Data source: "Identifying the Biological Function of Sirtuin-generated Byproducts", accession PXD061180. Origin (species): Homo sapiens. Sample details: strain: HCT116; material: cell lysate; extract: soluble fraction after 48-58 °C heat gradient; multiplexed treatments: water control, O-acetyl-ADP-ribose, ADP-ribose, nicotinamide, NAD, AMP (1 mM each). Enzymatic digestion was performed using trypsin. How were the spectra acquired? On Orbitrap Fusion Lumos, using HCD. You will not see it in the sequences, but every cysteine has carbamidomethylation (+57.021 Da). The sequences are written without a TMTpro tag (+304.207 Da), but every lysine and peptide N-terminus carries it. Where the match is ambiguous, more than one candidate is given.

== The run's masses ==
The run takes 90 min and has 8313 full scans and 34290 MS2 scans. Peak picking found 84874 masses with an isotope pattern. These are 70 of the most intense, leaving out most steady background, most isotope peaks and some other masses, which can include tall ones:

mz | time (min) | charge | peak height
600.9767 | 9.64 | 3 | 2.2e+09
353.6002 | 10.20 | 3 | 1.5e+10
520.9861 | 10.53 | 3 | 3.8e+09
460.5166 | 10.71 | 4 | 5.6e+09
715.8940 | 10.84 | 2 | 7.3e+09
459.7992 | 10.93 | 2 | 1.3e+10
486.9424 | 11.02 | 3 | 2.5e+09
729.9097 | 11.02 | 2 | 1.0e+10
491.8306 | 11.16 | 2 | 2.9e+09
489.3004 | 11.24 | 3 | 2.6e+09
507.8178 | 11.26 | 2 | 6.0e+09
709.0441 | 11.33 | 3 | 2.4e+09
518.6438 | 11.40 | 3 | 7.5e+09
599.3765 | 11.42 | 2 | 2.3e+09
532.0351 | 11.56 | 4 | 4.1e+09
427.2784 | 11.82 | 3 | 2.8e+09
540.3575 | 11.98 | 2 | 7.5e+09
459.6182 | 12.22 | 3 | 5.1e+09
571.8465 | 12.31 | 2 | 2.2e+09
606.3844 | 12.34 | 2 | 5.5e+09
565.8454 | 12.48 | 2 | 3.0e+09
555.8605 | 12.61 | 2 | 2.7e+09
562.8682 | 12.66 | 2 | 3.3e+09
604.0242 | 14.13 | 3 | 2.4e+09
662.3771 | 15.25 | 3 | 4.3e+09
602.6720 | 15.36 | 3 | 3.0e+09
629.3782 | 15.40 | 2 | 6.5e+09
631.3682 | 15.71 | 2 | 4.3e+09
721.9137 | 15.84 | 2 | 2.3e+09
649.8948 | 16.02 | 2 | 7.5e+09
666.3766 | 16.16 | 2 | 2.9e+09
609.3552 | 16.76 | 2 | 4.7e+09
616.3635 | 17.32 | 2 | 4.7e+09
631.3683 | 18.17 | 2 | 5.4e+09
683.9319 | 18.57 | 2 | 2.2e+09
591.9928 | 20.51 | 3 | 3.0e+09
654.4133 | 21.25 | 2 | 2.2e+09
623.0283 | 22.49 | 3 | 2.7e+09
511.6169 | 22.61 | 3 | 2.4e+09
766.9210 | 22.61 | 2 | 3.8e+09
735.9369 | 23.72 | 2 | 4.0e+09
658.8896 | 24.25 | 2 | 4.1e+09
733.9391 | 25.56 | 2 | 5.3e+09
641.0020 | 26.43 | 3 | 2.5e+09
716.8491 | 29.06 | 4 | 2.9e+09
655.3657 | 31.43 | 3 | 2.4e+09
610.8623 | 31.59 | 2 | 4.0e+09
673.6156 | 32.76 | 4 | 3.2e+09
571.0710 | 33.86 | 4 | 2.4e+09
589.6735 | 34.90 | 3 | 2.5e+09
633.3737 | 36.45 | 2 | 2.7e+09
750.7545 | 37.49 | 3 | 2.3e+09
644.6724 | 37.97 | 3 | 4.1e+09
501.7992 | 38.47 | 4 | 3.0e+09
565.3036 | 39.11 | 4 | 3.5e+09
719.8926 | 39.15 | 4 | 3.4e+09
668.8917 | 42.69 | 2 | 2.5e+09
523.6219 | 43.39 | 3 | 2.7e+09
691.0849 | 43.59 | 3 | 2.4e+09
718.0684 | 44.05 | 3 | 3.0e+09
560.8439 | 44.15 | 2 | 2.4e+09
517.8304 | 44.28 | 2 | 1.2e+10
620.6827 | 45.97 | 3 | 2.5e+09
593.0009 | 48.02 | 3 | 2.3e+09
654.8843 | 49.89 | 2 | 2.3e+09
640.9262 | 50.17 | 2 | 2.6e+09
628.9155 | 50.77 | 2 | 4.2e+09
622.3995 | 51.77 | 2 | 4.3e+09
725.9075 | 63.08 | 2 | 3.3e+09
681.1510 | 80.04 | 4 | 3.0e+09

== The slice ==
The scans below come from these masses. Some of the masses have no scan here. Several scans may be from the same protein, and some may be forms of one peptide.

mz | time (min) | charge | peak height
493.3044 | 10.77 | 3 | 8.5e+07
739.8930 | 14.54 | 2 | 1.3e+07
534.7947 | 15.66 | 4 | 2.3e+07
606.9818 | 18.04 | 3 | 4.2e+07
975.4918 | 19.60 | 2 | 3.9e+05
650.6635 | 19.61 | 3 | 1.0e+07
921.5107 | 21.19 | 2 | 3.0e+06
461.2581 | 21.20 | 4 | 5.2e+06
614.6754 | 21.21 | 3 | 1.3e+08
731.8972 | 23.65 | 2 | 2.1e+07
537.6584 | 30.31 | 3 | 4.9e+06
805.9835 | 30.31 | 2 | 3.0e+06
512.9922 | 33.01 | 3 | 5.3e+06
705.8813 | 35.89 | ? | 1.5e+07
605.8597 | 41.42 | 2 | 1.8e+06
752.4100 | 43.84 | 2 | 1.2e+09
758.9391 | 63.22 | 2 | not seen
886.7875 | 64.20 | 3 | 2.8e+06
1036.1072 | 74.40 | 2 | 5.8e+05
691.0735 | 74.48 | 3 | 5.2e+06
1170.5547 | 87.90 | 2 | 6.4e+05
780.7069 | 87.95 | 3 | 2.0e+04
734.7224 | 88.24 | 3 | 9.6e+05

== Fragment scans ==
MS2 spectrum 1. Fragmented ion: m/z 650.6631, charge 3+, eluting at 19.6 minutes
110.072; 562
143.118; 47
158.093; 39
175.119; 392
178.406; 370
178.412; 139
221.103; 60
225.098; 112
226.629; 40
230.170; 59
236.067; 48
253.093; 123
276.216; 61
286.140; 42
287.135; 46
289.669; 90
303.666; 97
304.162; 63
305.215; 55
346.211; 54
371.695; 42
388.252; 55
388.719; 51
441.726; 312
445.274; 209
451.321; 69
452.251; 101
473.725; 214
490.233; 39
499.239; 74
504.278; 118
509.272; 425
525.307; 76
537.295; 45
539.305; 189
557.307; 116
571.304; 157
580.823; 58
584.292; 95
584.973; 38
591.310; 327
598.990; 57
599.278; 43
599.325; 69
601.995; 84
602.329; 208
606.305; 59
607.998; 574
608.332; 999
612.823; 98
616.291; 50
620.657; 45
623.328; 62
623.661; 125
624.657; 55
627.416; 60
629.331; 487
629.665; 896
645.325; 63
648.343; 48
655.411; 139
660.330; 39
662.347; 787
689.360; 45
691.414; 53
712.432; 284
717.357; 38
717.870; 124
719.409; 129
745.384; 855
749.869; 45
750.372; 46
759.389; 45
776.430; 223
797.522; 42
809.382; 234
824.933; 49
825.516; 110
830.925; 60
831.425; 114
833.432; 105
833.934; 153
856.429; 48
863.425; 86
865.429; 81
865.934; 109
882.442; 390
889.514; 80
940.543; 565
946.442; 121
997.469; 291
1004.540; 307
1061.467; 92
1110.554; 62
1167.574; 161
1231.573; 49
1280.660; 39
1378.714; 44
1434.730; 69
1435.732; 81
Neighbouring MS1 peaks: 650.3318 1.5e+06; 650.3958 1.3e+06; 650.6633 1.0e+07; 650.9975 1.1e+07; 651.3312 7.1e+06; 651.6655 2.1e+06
Fragment matches: 110.07: imm(H), 158.09: y1-17, 175.12: y1, 286.14: int GLD, 287.14: y2-17, 304.16: y2, 305.22: tag ion, 441.73: y8-64^2+, 445.27: b2-64, 452.25: b1, 473.73: y8^2+, 504.28: y4, 509.27: b2, 571.30: b8^2+, 584.29: y11-64^2+, 591.31: y5, 616.29: y11^2+, 629.33: precursor-64^3+, 629.67: precursor-64^3+ isotope, 645.33: y6-17, 655.41: b4-64, 662.35: y6, 691.41: a4, 712.43: b5-64, 717.87: y14-64^2+, 719.41: b4, 745.38: y7-64, 749.87: y14^2+, 750.37: y14^2+ isotope, 776.43: b5, 809.38: y7, 825.52: b6-64, 882.44: y8-64, 889.51: b6, 940.54: b7-64, 946.44: y8, 997.47: y9-64, 1004.54: b7, 1061.47: y9, 1110.55: y10-64, 1167.57: y11-64, 1231.57: y11, 1280.66: y12-64, 1434.73: y14-64, 1435.73: y14-64 isotope
Interpretation: M(+15.99)GPLGLDHM(+15.99)ASSIER (near certain, 99%)

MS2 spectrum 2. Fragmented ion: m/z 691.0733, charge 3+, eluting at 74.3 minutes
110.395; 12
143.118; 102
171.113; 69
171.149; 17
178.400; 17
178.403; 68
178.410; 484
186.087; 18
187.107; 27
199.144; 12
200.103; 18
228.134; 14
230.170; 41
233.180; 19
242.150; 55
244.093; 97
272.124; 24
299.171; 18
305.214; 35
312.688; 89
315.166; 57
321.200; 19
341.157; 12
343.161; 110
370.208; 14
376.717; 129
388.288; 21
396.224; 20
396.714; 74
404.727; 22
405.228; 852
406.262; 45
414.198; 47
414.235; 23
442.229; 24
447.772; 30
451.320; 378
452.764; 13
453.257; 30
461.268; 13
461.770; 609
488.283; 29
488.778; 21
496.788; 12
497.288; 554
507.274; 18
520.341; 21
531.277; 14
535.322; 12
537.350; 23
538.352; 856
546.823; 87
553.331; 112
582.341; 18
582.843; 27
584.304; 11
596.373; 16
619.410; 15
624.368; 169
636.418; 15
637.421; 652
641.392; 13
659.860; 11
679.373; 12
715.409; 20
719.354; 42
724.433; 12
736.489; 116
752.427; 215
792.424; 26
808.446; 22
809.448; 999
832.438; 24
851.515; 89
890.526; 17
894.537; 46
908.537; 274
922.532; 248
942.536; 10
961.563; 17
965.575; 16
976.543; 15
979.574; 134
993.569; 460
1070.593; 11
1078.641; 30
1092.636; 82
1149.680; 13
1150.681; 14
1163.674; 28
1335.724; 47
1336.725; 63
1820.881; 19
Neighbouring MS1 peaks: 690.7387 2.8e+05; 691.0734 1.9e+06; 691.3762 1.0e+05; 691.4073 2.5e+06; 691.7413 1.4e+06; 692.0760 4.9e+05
Fragment matches: 143.12: int GL-28, 171.11: int GL, 171.15: int VV-28, 186.09: int QG, 187.11: int VS, 199.14: int VV, 200.10: int AQ, 228.13: int VAG, 242.15: int GLA, 244.09: int AGD, 272.12: int GDV, 299.17: int QGL, 305.21: tag ion, 343.16: int VAGD, 370.21: int AQGL, 406.26: b1, 451.32: y1, 520.34: y2-18, 535.32: b2-18, 538.35: y2, 553.33: b2, 596.37: a3, 619.41: y3-18, 624.37: b3, 637.42: y3, 724.43: y12^2+, 736.49: y4, 752.43: b4, 792.42: b5-17, 809.45: b5, 851.52: y5, 890.53: y6-18, 894.54: a6, 908.54: y6, 922.53: b6, 961.56: y7-18, 965.58: a7, 976.54: b7-17, 979.57: y7, 993.57: b7, 1078.64: y8, 1092.64: b8, 1149.68: y9, 1150.68: y9 isotope, 1163.67: b9, 1335.72: b11, 1336.73: b11 isotope
Interpretation: TFAQGLAVAGDVVSK (near certain, 99%)
Probable second peptide in the scan: SDPDLVAQNIDVVLNR (3+), giving 507.27: b2, 715.41: y6, 719.35: b4, 832.44: b5, 942.54: y8, 1070.59: y9

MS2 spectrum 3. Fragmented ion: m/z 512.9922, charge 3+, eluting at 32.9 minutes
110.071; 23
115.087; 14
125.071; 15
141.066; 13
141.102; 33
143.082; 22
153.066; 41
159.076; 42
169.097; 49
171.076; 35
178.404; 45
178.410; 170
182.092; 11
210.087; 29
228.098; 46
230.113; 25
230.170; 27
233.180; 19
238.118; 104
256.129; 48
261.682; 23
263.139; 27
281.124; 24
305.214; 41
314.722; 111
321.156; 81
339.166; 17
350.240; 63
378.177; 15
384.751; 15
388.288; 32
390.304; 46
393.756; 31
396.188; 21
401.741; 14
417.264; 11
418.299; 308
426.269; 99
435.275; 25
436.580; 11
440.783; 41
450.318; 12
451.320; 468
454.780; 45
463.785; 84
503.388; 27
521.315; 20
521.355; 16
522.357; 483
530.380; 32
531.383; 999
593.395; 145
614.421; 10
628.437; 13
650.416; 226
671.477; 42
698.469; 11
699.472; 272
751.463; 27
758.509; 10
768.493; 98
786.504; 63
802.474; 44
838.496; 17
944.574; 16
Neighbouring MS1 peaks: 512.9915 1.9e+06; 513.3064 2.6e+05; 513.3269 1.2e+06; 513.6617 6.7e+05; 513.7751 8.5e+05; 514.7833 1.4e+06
Fragment matches: 115.09: int AA-28, 141.07: int AS-18, 141.10: int PA-28, 143.08: int AA, 159.08: int AS, 169.10: int PA, 230.11: int TGA, 238.12: int PAS-18, 256.13: int PAS, 261.68: y2^2+, 305.21: tag ion, 390.30: a1, 418.30: b1, 451.32: y1, 503.39: a2, 522.36: y2, 531.38: b2, 593.40: y3, 628.44: b3, 650.42: y4, 671.48: a4, 699.47: b4, 751.46: y5, 758.51: a5, 768.49: b5-18, 786.50: b5, 838.50: y6, 944.57: b7
Interpretation: IIPASTGAAK (near certain, 99%)

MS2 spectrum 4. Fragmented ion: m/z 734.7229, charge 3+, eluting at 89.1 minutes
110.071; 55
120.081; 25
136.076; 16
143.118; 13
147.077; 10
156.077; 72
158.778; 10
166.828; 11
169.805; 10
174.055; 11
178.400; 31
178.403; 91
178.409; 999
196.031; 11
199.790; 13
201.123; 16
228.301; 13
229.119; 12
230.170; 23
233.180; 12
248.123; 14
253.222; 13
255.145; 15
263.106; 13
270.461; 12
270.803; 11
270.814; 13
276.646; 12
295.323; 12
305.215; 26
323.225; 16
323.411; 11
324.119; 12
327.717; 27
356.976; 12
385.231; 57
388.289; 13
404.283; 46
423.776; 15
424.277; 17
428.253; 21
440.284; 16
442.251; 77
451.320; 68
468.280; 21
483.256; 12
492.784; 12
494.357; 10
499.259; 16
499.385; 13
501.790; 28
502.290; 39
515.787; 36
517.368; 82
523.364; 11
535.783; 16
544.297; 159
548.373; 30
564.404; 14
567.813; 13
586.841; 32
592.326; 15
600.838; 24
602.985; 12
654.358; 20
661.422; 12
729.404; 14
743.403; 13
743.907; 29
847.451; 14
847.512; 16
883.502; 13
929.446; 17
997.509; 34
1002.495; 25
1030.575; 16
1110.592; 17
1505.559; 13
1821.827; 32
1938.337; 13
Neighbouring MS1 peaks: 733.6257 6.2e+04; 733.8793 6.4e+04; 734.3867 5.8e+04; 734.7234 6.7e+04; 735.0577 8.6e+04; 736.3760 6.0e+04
Fragment matches: 110.07: imm(H), 120.08: imm(F), 156.08: y1, 255.15: y2, 305.22: tag ion, 327.72: b3^2+, 385.23: b4^2+, 404.28: b1, 442.25: b5^2+, 515.79: b6^2+, 517.37: b2, 535.78: b7-17^2+, 544.30: b7^2+, 592.33: b8-17^2+, 600.84: b8^2+, 743.40: b11^2+, 883.50: b5, 1002.50: y9, 1030.58: b6
Interpretation: VIHDNFGIVEGLM(+15.99)TTVH (near certain, 99%)

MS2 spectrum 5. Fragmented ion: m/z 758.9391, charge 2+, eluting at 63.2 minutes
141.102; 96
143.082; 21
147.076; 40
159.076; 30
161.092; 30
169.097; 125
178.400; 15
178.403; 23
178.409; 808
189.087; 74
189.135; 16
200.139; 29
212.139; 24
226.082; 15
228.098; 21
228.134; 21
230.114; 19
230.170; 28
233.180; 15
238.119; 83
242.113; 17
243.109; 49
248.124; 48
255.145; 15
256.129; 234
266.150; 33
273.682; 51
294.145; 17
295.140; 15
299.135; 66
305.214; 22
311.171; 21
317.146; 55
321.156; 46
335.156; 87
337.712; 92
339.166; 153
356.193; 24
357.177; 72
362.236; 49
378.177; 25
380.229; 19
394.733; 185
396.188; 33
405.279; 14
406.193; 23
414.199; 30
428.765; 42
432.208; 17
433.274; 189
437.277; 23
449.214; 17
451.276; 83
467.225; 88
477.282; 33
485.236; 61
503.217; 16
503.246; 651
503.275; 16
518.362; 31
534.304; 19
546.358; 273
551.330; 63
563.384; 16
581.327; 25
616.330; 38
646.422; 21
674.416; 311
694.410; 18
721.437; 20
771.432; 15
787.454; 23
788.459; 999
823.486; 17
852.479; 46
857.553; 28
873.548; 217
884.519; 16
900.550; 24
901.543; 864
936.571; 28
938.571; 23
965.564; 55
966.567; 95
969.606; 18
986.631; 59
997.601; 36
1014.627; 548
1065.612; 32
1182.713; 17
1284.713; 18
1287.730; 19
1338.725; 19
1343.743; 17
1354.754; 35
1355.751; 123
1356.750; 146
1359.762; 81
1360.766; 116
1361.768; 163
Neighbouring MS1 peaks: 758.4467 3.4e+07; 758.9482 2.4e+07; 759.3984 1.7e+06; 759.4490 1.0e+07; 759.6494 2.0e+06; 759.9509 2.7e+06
Fragment matches: 141.10: int PA-28, 147.08: y2, 159.08: int AS, 161.09: int ST-28, 169.10: int PA, 189.09: int ST, 200.14: int NI-28, 228.13: int NI, 230.11: y3-18, 238.12: int PAS-18, 243.11: int QN, 248.12: y3, 256.13: int PAS, 305.21: tag ion, 317.15: y4-18, 335.16: y4, 356.19: int LQN, 357.18: int PAST, 362.24: b1, 405.28: a2, 406.19: y5, 414.20: int PASTG, 433.27: b2, 485.24: y6-18, 503.25: y6, 518.36: a3, 546.36: b3, 616.33: y7, 646.42: a4, 674.42: b4, 771.43: b5-17, 788.46: b5, 873.55: a6, 884.52: b6-17, 901.54: b6, 986.63: a7, 997.60: b7-17, 1014.63: b7, 1182.71: b9
Interpretation: GALQNIIPASTGA (near certain, 99%)

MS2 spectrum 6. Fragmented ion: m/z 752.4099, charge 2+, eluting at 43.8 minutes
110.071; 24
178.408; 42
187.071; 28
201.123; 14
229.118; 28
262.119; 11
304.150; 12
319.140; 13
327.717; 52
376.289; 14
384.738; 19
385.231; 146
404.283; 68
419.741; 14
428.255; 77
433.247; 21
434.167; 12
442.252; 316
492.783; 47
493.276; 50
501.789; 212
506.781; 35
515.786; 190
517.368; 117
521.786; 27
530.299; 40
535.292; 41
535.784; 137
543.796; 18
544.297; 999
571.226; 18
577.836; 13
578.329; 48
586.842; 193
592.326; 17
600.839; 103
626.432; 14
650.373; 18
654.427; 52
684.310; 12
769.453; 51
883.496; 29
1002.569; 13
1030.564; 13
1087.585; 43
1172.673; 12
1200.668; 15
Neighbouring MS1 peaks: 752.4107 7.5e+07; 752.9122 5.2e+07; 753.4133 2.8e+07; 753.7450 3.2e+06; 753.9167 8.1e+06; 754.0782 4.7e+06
Against scan 4, the neutral mass is about 698.34 Da lighter. The peaks in common include scan 4's b1, b2, b5, b5^2+, b6, b6^2+, b7^2+ and b8^2+. Shifted by that mass: scan 4's y9 to 304.15 (y3 here).
Fragment matches: 110.07: imm(H), 187.07: y2-18, 201.12: int VE-28, 229.12: int VE, 262.12: int NF, 304.15: y3, 319.14: int NFG, 376.29: a1, 404.28: b1, 433.25: b5-18^2+, 434.17: int DNFG, 442.25: b5^2+, 506.78: b6-18^2+, 515.79: b6^2+, 517.37: b2, 535.29: b7-18^2+, 535.78: b7-17^2+, 544.30: b7^2+, 592.33: b8-17^2+, 600.84: b8^2+, 626.43: a3, 650.37: b9^2+, 654.43: b3, 769.45: b4, 883.50: b5, 1002.57: a6, 1030.56: b6, 1087.59: b7, 1172.67: a8, 1200.67: b8
Interpretation: VIHDNFGIVEG (near certain, 99%)

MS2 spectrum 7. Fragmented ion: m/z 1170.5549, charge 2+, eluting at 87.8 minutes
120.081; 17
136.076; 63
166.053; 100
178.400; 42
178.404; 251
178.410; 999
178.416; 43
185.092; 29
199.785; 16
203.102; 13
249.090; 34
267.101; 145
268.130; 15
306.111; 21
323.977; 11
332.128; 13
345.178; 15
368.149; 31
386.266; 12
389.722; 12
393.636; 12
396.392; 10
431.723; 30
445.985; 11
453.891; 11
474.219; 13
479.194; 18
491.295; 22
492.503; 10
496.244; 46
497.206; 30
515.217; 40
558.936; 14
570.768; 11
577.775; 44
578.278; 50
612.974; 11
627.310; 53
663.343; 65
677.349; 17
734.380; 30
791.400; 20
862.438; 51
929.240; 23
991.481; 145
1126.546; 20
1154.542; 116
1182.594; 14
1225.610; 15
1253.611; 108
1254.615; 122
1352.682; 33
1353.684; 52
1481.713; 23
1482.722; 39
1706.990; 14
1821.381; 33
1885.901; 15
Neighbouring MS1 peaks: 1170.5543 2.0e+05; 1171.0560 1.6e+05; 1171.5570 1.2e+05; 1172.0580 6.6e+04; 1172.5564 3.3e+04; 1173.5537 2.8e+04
Fragment matches: 120.08: imm(F), 136.08: imm(Y), 166.05: y1, 203.10: y2-64, 249.09: y2-18, 267.10: y2, 345.18: int STGV, 368.15: y3, 491.30: b1, 497.21: y4-18, 515.22: y4, 663.34: b3, 734.38: b4, 791.40: b5, 862.44: b6, 991.48: b7, 1126.55: a8, 1154.54: b8, 1225.61: a9, 1253.61: b9, 1254.62: b9 isotope, 1352.68: b10, 1353.68: b10 isotope, 1481.71: b11, 1482.72: b11 isotope
Interpretation: WGDAGAEYVVESTGVFTTM(+15.99) (near certain, 99%)

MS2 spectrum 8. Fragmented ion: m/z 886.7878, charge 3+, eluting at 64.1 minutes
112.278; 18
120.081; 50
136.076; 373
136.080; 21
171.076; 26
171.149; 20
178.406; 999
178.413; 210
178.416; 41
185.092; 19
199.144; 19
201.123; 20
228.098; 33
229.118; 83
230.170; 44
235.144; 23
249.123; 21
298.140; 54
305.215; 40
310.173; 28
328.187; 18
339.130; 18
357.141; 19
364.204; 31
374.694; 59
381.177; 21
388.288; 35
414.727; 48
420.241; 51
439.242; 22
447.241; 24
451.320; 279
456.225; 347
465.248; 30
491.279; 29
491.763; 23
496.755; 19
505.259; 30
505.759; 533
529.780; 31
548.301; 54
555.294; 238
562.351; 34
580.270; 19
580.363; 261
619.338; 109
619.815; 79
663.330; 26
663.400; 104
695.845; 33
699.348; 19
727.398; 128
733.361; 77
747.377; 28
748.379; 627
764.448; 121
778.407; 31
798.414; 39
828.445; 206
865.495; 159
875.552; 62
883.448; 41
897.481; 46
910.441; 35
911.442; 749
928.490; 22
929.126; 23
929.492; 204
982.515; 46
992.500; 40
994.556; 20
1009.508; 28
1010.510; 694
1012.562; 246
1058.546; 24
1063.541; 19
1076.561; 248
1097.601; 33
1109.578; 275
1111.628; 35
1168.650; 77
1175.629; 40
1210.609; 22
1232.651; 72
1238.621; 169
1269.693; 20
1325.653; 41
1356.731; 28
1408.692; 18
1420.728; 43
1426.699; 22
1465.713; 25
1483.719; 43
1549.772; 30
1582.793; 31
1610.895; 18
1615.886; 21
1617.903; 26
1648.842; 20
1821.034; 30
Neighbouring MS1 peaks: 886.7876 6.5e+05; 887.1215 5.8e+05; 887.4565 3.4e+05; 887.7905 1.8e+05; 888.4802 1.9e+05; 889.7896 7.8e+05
Fragment matches: 120.08: imm(F), 136.08: imm(Y), 171.15: int VV-28, 199.14: int VV, 201.12: int VE-28, 229.12: int VE, 249.12: int FT, 305.22: tag ion, 310.17: int VVE-18, 328.19: int VVE, 364.20: y3^2+, 414.73: y4^2+, 420.24: b1, 451.32: y1, 465.25: y5^2+, 491.28: b2, 529.78: y6-18^2+, 548.30: b3, 562.35: y2-18, 580.36: y2, 619.34: b4, 663.40: y3-64, 727.40: y3, 748.38: b5, 764.45: y4-64, 828.45: y4, 865.50: y5-64, 883.45: a6, 911.44: b6, 929.49: y5, 982.52: a7, 992.50: b7-18, 1010.51: b7, 1012.56: y6-64, 1058.55: y6-18, 1076.56: y6, 1109.58: b8, 1111.63: y7-64, 1168.65: y8-64, 1175.63: y7, 1232.65: y8, 1238.62: b9, 1269.69: y9-64, 1325.65: b10, 1356.73: y10-64, 1408.69: b11-18, 1420.73: y10, 1426.70: b11, 1465.71: b12-18, 1483.72: b12, 1549.77: y11, 1582.79: b13, 1648.84: y12
Interpretation: DAGAEYVVESTGVFTTM(+15.99)EK (near certain, 99%)

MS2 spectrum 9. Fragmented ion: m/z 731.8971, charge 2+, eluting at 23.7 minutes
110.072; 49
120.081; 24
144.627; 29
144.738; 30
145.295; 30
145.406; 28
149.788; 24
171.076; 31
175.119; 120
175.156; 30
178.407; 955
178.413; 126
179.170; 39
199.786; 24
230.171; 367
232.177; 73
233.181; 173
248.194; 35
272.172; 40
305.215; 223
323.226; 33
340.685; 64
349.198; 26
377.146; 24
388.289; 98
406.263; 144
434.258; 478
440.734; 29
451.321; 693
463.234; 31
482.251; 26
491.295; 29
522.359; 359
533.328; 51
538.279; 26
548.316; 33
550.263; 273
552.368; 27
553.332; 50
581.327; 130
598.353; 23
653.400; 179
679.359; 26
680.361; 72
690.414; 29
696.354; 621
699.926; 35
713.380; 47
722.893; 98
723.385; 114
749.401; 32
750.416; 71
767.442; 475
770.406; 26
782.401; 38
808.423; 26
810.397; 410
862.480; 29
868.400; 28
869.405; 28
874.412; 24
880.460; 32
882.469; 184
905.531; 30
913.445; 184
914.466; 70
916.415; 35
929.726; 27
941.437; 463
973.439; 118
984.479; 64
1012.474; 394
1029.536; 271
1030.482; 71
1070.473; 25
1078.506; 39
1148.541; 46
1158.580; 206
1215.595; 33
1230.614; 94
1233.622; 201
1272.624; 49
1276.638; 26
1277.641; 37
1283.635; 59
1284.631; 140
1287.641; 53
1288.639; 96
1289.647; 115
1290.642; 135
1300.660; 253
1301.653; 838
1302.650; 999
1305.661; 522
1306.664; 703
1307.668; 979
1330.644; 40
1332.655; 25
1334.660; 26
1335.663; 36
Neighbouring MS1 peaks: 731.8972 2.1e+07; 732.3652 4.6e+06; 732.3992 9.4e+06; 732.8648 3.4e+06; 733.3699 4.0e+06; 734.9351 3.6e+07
Fragment matches: 120.08: imm(F), 305.22: tag ion, 377.15: int FDN, 406.26: a1, 434.26: b1, 451.32: y1, 522.36: y2, 553.33: a2, 581.33: b2, 653.40: y3, 696.35: b3, 722.89: precursor-18^2+, 723.39: precursor-17^2+, 750.42: y4-17, 767.44: y4, 782.40: a4, 810.40: b4, 882.47: y5, 913.45: a5, 941.44: b5, 984.48: a6, 1012.47: b6, 1029.54: y6
Interpretation: EFDNMAK (near certain, 99%)

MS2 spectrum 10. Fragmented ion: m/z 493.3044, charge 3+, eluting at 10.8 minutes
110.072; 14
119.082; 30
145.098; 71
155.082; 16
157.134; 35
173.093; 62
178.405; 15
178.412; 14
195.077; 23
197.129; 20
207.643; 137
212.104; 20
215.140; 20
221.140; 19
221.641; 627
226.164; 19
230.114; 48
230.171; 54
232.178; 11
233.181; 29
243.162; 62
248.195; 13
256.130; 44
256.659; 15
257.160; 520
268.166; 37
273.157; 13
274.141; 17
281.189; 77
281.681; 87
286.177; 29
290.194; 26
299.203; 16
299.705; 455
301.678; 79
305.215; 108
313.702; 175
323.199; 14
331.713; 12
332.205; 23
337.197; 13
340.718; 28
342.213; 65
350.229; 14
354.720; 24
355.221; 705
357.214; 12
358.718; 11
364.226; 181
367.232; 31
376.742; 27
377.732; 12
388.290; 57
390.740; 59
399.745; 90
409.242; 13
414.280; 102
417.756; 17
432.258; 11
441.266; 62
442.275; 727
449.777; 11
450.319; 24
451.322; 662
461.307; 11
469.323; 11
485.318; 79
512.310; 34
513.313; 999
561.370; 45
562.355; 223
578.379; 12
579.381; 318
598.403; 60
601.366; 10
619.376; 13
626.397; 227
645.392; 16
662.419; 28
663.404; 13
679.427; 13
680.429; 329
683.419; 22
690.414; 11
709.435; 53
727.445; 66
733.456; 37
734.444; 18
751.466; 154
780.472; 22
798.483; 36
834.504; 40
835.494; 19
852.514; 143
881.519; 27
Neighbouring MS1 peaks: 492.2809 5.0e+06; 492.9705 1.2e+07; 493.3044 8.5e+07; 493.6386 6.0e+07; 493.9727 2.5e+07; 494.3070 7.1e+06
Fragment matches: 110.07: imm(H), 145.10: int TA-28, 155.08: int TA-18, 173.09: int TA, 197.13: int IT-18, 212.10: int TQ-18, 215.14: int IT, 221.64: b1^2+, 226.16: y1^2+, 230.11: int TQ, 256.13: int TAT-18, 257.16: b2^2+, 268.17: int AIT-18, 274.14: int TAT, 281.68: y2-17^2+, 286.18: int AIT, 290.19: y2^2+, 305.22: tag ion, 313.70: b3^2+, 331.71: y3-18^2+, 332.21: y3-17^2+, 340.72: y3^2+, 355.22: b4-18^2+, 357.21: int AITA, 364.23: b4^2+, 367.23: y4-18^2+, 390.74: b5-18^2+, 399.75: b5^2+, 414.28: a1, 417.76: y5-18^2+, 441.27: b6-18^2+, 442.28: b1, 451.32: y1, 485.32: a2, 513.31: b2, 561.37: y2-18, 562.36: y2-17, 579.38: y2, 598.40: a3, 626.40: b3, 662.42: y3-18, 663.40: y3-17, 680.43: y3, 709.44: b4-18, 727.45: b4, 733.46: y4-18, 734.44: y4-17, 751.47: y4, 780.47: b5-18, 798.48: b5, 834.50: y5-18, 835.49: y5-17, 852.51: y5, 881.52: b6-18
Interpretation: HAITATQK (near certain, 99%)

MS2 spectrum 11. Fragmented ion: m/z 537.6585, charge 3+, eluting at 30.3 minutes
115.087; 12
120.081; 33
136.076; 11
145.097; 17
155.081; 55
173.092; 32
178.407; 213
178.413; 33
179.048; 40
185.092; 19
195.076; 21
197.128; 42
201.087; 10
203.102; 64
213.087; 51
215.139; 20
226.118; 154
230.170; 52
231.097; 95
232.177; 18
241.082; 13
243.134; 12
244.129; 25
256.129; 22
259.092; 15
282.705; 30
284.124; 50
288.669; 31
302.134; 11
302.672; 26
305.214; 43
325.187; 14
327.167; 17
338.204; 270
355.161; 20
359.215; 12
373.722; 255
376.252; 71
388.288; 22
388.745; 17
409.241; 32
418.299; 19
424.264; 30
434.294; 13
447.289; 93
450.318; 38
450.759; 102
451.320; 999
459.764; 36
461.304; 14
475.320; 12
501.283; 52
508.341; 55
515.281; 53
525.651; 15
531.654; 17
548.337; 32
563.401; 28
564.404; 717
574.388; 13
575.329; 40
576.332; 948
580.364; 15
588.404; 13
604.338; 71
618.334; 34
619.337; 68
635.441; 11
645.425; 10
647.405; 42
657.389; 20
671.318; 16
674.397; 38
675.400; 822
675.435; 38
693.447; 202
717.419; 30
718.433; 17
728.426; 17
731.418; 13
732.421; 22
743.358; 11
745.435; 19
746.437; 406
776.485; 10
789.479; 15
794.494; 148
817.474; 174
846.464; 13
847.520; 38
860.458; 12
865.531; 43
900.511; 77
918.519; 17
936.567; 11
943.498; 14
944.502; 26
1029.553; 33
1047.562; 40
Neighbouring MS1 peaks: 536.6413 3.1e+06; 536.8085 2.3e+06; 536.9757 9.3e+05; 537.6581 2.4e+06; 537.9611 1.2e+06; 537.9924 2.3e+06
Fragment matches: 145.10: int AT-28, 155.08: int AT-18, 173.09: int AT, 201.09: int AE, 203.10: int TE-28, 213.09: int TE-18, 215.14: int EI-28, 226.12: int AAT-18, 231.10: int TE, 243.13: int EI, 244.13: int AAT, 282.71: y2^2+, 284.12: int ATE-18, 302.13: int ATE, 305.21: tag ion, 376.25: b1, 388.75: y4-18^2+, 424.26: y5-18^2+, 434.29: y1-17, 447.29: b2, 451.32: y1, 531.65: precursor-18^3+, 548.34: a3, 564.40: y2, 576.33: b3, 647.41: a4, 657.39: b4-18, 675.40: b4, 675.44: y3-18, 693.45: y3, 728.43: b5-18, 746.44: b5, 776.49: y4-18, 789.48: a6, 794.49: y4, 817.47: b6, 847.52: y5-18, 865.53: y5, 900.51: b7-18, 918.52: b7, 936.57: y6, 1029.55: b8-18, 1047.56: b8
Interpretation: AAEVAATEIK (near certain, 99%)

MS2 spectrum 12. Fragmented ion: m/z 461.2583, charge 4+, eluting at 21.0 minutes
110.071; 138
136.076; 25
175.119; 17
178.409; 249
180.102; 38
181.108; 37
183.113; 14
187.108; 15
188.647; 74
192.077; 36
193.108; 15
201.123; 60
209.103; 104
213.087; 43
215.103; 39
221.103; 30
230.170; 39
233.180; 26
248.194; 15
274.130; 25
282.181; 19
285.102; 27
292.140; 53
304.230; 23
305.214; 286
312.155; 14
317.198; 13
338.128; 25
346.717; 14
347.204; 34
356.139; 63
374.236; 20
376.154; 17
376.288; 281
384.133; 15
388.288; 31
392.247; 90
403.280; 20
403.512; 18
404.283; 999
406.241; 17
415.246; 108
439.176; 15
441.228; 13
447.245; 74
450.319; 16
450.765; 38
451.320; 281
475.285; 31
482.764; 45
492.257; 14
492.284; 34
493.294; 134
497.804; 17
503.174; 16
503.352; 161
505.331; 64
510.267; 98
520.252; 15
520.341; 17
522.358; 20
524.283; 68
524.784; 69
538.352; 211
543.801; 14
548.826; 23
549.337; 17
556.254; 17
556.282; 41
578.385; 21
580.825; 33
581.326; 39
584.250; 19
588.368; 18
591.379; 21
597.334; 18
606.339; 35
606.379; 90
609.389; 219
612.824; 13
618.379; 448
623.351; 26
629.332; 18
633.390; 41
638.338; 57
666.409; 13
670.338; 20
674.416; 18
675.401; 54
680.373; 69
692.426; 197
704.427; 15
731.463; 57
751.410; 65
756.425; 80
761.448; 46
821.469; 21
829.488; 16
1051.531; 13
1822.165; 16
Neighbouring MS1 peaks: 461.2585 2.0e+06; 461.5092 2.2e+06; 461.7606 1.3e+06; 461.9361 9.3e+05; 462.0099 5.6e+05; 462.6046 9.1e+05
Fragment matches: 110.07: imm(H), 181.11: int AH-28, 187.11: int VD-28, 209.10: int AH, 215.10: int VD, 285.10: int HM(+15.99), 305.21: tag ion, 356.14: int M(+15.99)AH, 376.15: int DLM(+15.99), 376.29: a1, 404.28: b1, 415.25: y5-64^2+, 447.25: y5^2+, 450.77: y6-64^2+, 451.32: y1, 482.76: y6^2+, 503.17: int M(+15.99)AHM(+15.99), 503.35: b2, 520.34: y2-18, 524.28: y7-64^2+, 524.78: y7-64^2+ isotope, 538.35: y2, 543.80: b7^2+, 556.28: y7^2+, 580.83: y8-64^2+, 581.33: y8-64^2+ isotope, 591.38: y3-18, 609.39: y3, 612.82: y8^2+, 618.38: b3, 638.34: y9-64^2+, 670.34: y9^2+, 692.43: y4-64, 731.46: b4, 756.43: y4, 829.49: y5-64
Interpretation: VVDLM(+15.99)AHM(+15.99)ASK (near certain, 99%)

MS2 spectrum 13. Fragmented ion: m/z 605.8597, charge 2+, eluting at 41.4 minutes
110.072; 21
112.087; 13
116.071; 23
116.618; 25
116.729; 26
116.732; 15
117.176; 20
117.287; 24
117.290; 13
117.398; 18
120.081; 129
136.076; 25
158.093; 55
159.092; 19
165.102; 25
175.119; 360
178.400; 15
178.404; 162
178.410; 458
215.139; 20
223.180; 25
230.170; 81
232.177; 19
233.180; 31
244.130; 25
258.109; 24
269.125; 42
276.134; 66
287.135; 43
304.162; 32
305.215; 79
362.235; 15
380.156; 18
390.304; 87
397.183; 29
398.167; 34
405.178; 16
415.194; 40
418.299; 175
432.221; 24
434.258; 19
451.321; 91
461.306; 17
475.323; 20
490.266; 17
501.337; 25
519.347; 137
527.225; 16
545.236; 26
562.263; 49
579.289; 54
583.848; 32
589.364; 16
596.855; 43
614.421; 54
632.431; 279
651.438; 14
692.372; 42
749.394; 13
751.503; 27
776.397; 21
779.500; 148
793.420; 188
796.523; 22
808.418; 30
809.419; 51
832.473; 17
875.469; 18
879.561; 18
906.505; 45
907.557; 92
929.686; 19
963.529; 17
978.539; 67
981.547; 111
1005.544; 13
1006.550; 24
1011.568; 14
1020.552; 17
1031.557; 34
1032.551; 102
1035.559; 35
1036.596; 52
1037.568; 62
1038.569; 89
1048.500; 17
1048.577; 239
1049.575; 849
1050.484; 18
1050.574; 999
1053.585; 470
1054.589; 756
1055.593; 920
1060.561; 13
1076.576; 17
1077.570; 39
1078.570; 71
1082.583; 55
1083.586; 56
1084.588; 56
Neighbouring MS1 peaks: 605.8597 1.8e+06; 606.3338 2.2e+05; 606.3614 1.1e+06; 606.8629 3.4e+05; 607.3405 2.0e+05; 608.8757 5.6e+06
Fragment matches: 112.09: imm(R-17), 120.08: imm(F), 158.09: y1-17, 175.12: y1, 287.14: y2-17, 304.16: y2, 305.22: tag ion, 390.30: a1, 405.18: int FQE, 415.19: y3-17, 418.30: b1, 432.22: y3, 490.27: int TIFQ, 501.34: b2-18, 519.35: b2, 562.26: y4-17, 579.29: y4, 596.86: precursor-18^2+, 614.42: b3-18, 632.43: b3, 692.37: y5, 751.50: a4, 776.40: y6-17, 779.50: b4, 793.42: y6, 879.56: a5, 907.56: b5, 1036.60: b6
Interpretation: ITIFQER (near certain, 99%)

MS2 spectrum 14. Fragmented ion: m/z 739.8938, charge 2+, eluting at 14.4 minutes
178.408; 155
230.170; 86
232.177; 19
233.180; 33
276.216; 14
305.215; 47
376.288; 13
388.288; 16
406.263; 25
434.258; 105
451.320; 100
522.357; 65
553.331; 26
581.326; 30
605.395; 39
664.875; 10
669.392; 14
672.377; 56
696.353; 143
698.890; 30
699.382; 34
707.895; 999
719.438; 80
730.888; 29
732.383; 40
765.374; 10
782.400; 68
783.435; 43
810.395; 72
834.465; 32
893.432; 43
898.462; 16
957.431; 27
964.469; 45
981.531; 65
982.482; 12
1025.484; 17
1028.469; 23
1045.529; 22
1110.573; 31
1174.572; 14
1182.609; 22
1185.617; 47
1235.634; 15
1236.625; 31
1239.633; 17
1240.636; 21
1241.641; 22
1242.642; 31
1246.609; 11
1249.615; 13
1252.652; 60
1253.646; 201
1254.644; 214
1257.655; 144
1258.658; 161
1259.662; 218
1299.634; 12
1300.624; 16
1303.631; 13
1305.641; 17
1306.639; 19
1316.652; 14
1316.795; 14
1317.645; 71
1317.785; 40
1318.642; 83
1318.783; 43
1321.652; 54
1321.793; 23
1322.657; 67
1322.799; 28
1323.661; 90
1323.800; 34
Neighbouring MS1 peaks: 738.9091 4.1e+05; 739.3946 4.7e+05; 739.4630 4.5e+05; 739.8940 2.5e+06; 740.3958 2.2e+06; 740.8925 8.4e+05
Against scan 9, this peptide measures about 15.99 Da heavier. Shared peaks include scan 9's b1, b2, b3, b4, y1 and y2. Moved by the same mass: that scan's b5 to 957.43, b6 to 1028.47, y3 to 669.39, y4 to 783.44, y5 to 898.46.
Fragment matches: 305.22: tag ion, 406.26: a1, 434.26: b1, 451.32: y1, 522.36: y2, 553.33: a2, 581.33: b2, 605.40: y3-64, 669.39: y3, 696.35: b3, 707.90: precursor-64^2+, 719.44: y4-64, 730.89: precursor-18^2+, 782.40: a4, 783.44: y4, 810.40: b4, 834.47: y5-64, 893.43: b5-64, 898.46: y5, 957.43: b5, 964.47: b6-64, 981.53: y6-64, 1028.47: b6, 1045.53: y6
Interpretation: EFDNM(+15.99)AK (near certain, 99%)

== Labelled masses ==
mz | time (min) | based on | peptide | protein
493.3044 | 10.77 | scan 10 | HAITATQK | GAPDH
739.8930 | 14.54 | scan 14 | EFDNM(+15.99)AK | TCEAL4
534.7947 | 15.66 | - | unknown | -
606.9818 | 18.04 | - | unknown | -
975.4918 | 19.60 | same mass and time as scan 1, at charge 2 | M(+15.99)GPLGLDHM(+15.99)ASSIER | HNRNPM
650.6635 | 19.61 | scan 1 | M(+15.99)GPLGLDHM(+15.99)ASSIER | HNRNPM
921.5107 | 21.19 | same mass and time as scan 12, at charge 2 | VVDLM(+15.99)AHM(+15.99)ASK | GAPDH
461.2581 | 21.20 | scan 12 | VVDLM(+15.99)AHM(+15.99)ASK | GAPDH
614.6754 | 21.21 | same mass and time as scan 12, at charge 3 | VVDLM(+15.99)AHM(+15.99)ASK | GAPDH
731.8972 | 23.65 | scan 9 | EFDNMAK | TCEAL4
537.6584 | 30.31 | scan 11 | AAEVAATEIK | HNRNPM
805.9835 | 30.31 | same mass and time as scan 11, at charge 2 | AAEVAATEIK | HNRNPM
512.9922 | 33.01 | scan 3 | IIPASTGAAK | GAPDH (or a close relative)
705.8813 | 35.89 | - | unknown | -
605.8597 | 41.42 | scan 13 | ITIFQER | GAPDH
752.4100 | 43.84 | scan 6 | VIHDNFGIVEG | GAPDH
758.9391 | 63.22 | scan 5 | GALQNIIPASTGA | GAPDH
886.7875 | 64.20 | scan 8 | DAGAEYVVESTGVFTTM(+15.99)EK | GAPDH
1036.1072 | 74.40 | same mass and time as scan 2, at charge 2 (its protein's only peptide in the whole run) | TFAQGLAVAGDVVSK | GPC4 (rests on one peptide)
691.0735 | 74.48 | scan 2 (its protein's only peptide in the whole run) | TFAQGLAVAGDVVSK | GPC4 (rests on one peptide)
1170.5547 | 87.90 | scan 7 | WGDAGAEYVVESTGVFTTM(+15.99) | GAPDH
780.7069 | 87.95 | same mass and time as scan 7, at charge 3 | WGDAGAEYVVESTGVFTTM(+15.99) | GAPDH
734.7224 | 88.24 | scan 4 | VIHDNFGIVEGLM(+15.99)TTVH | GAPDH

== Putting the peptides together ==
- Scans 1 and 11: 2 peptides of Heterogeneous nuclear ribonucleoprotein M (HNRNPM, P52272). These scans cover residues 8-17 and 457-471 of its 730 residues.
- Scans 3, 4, 5, 6, 7, 8, 10, 12 and 13: 9 peptides of Glyceraldehyde-3-phosphate dehydrogenase (GAPDH, P04406). These scans cover residues 74-80, 87-107, 163-186, 201-215 and 324-334 of its 335 residues. 1 of the peptides could also come from a close relative.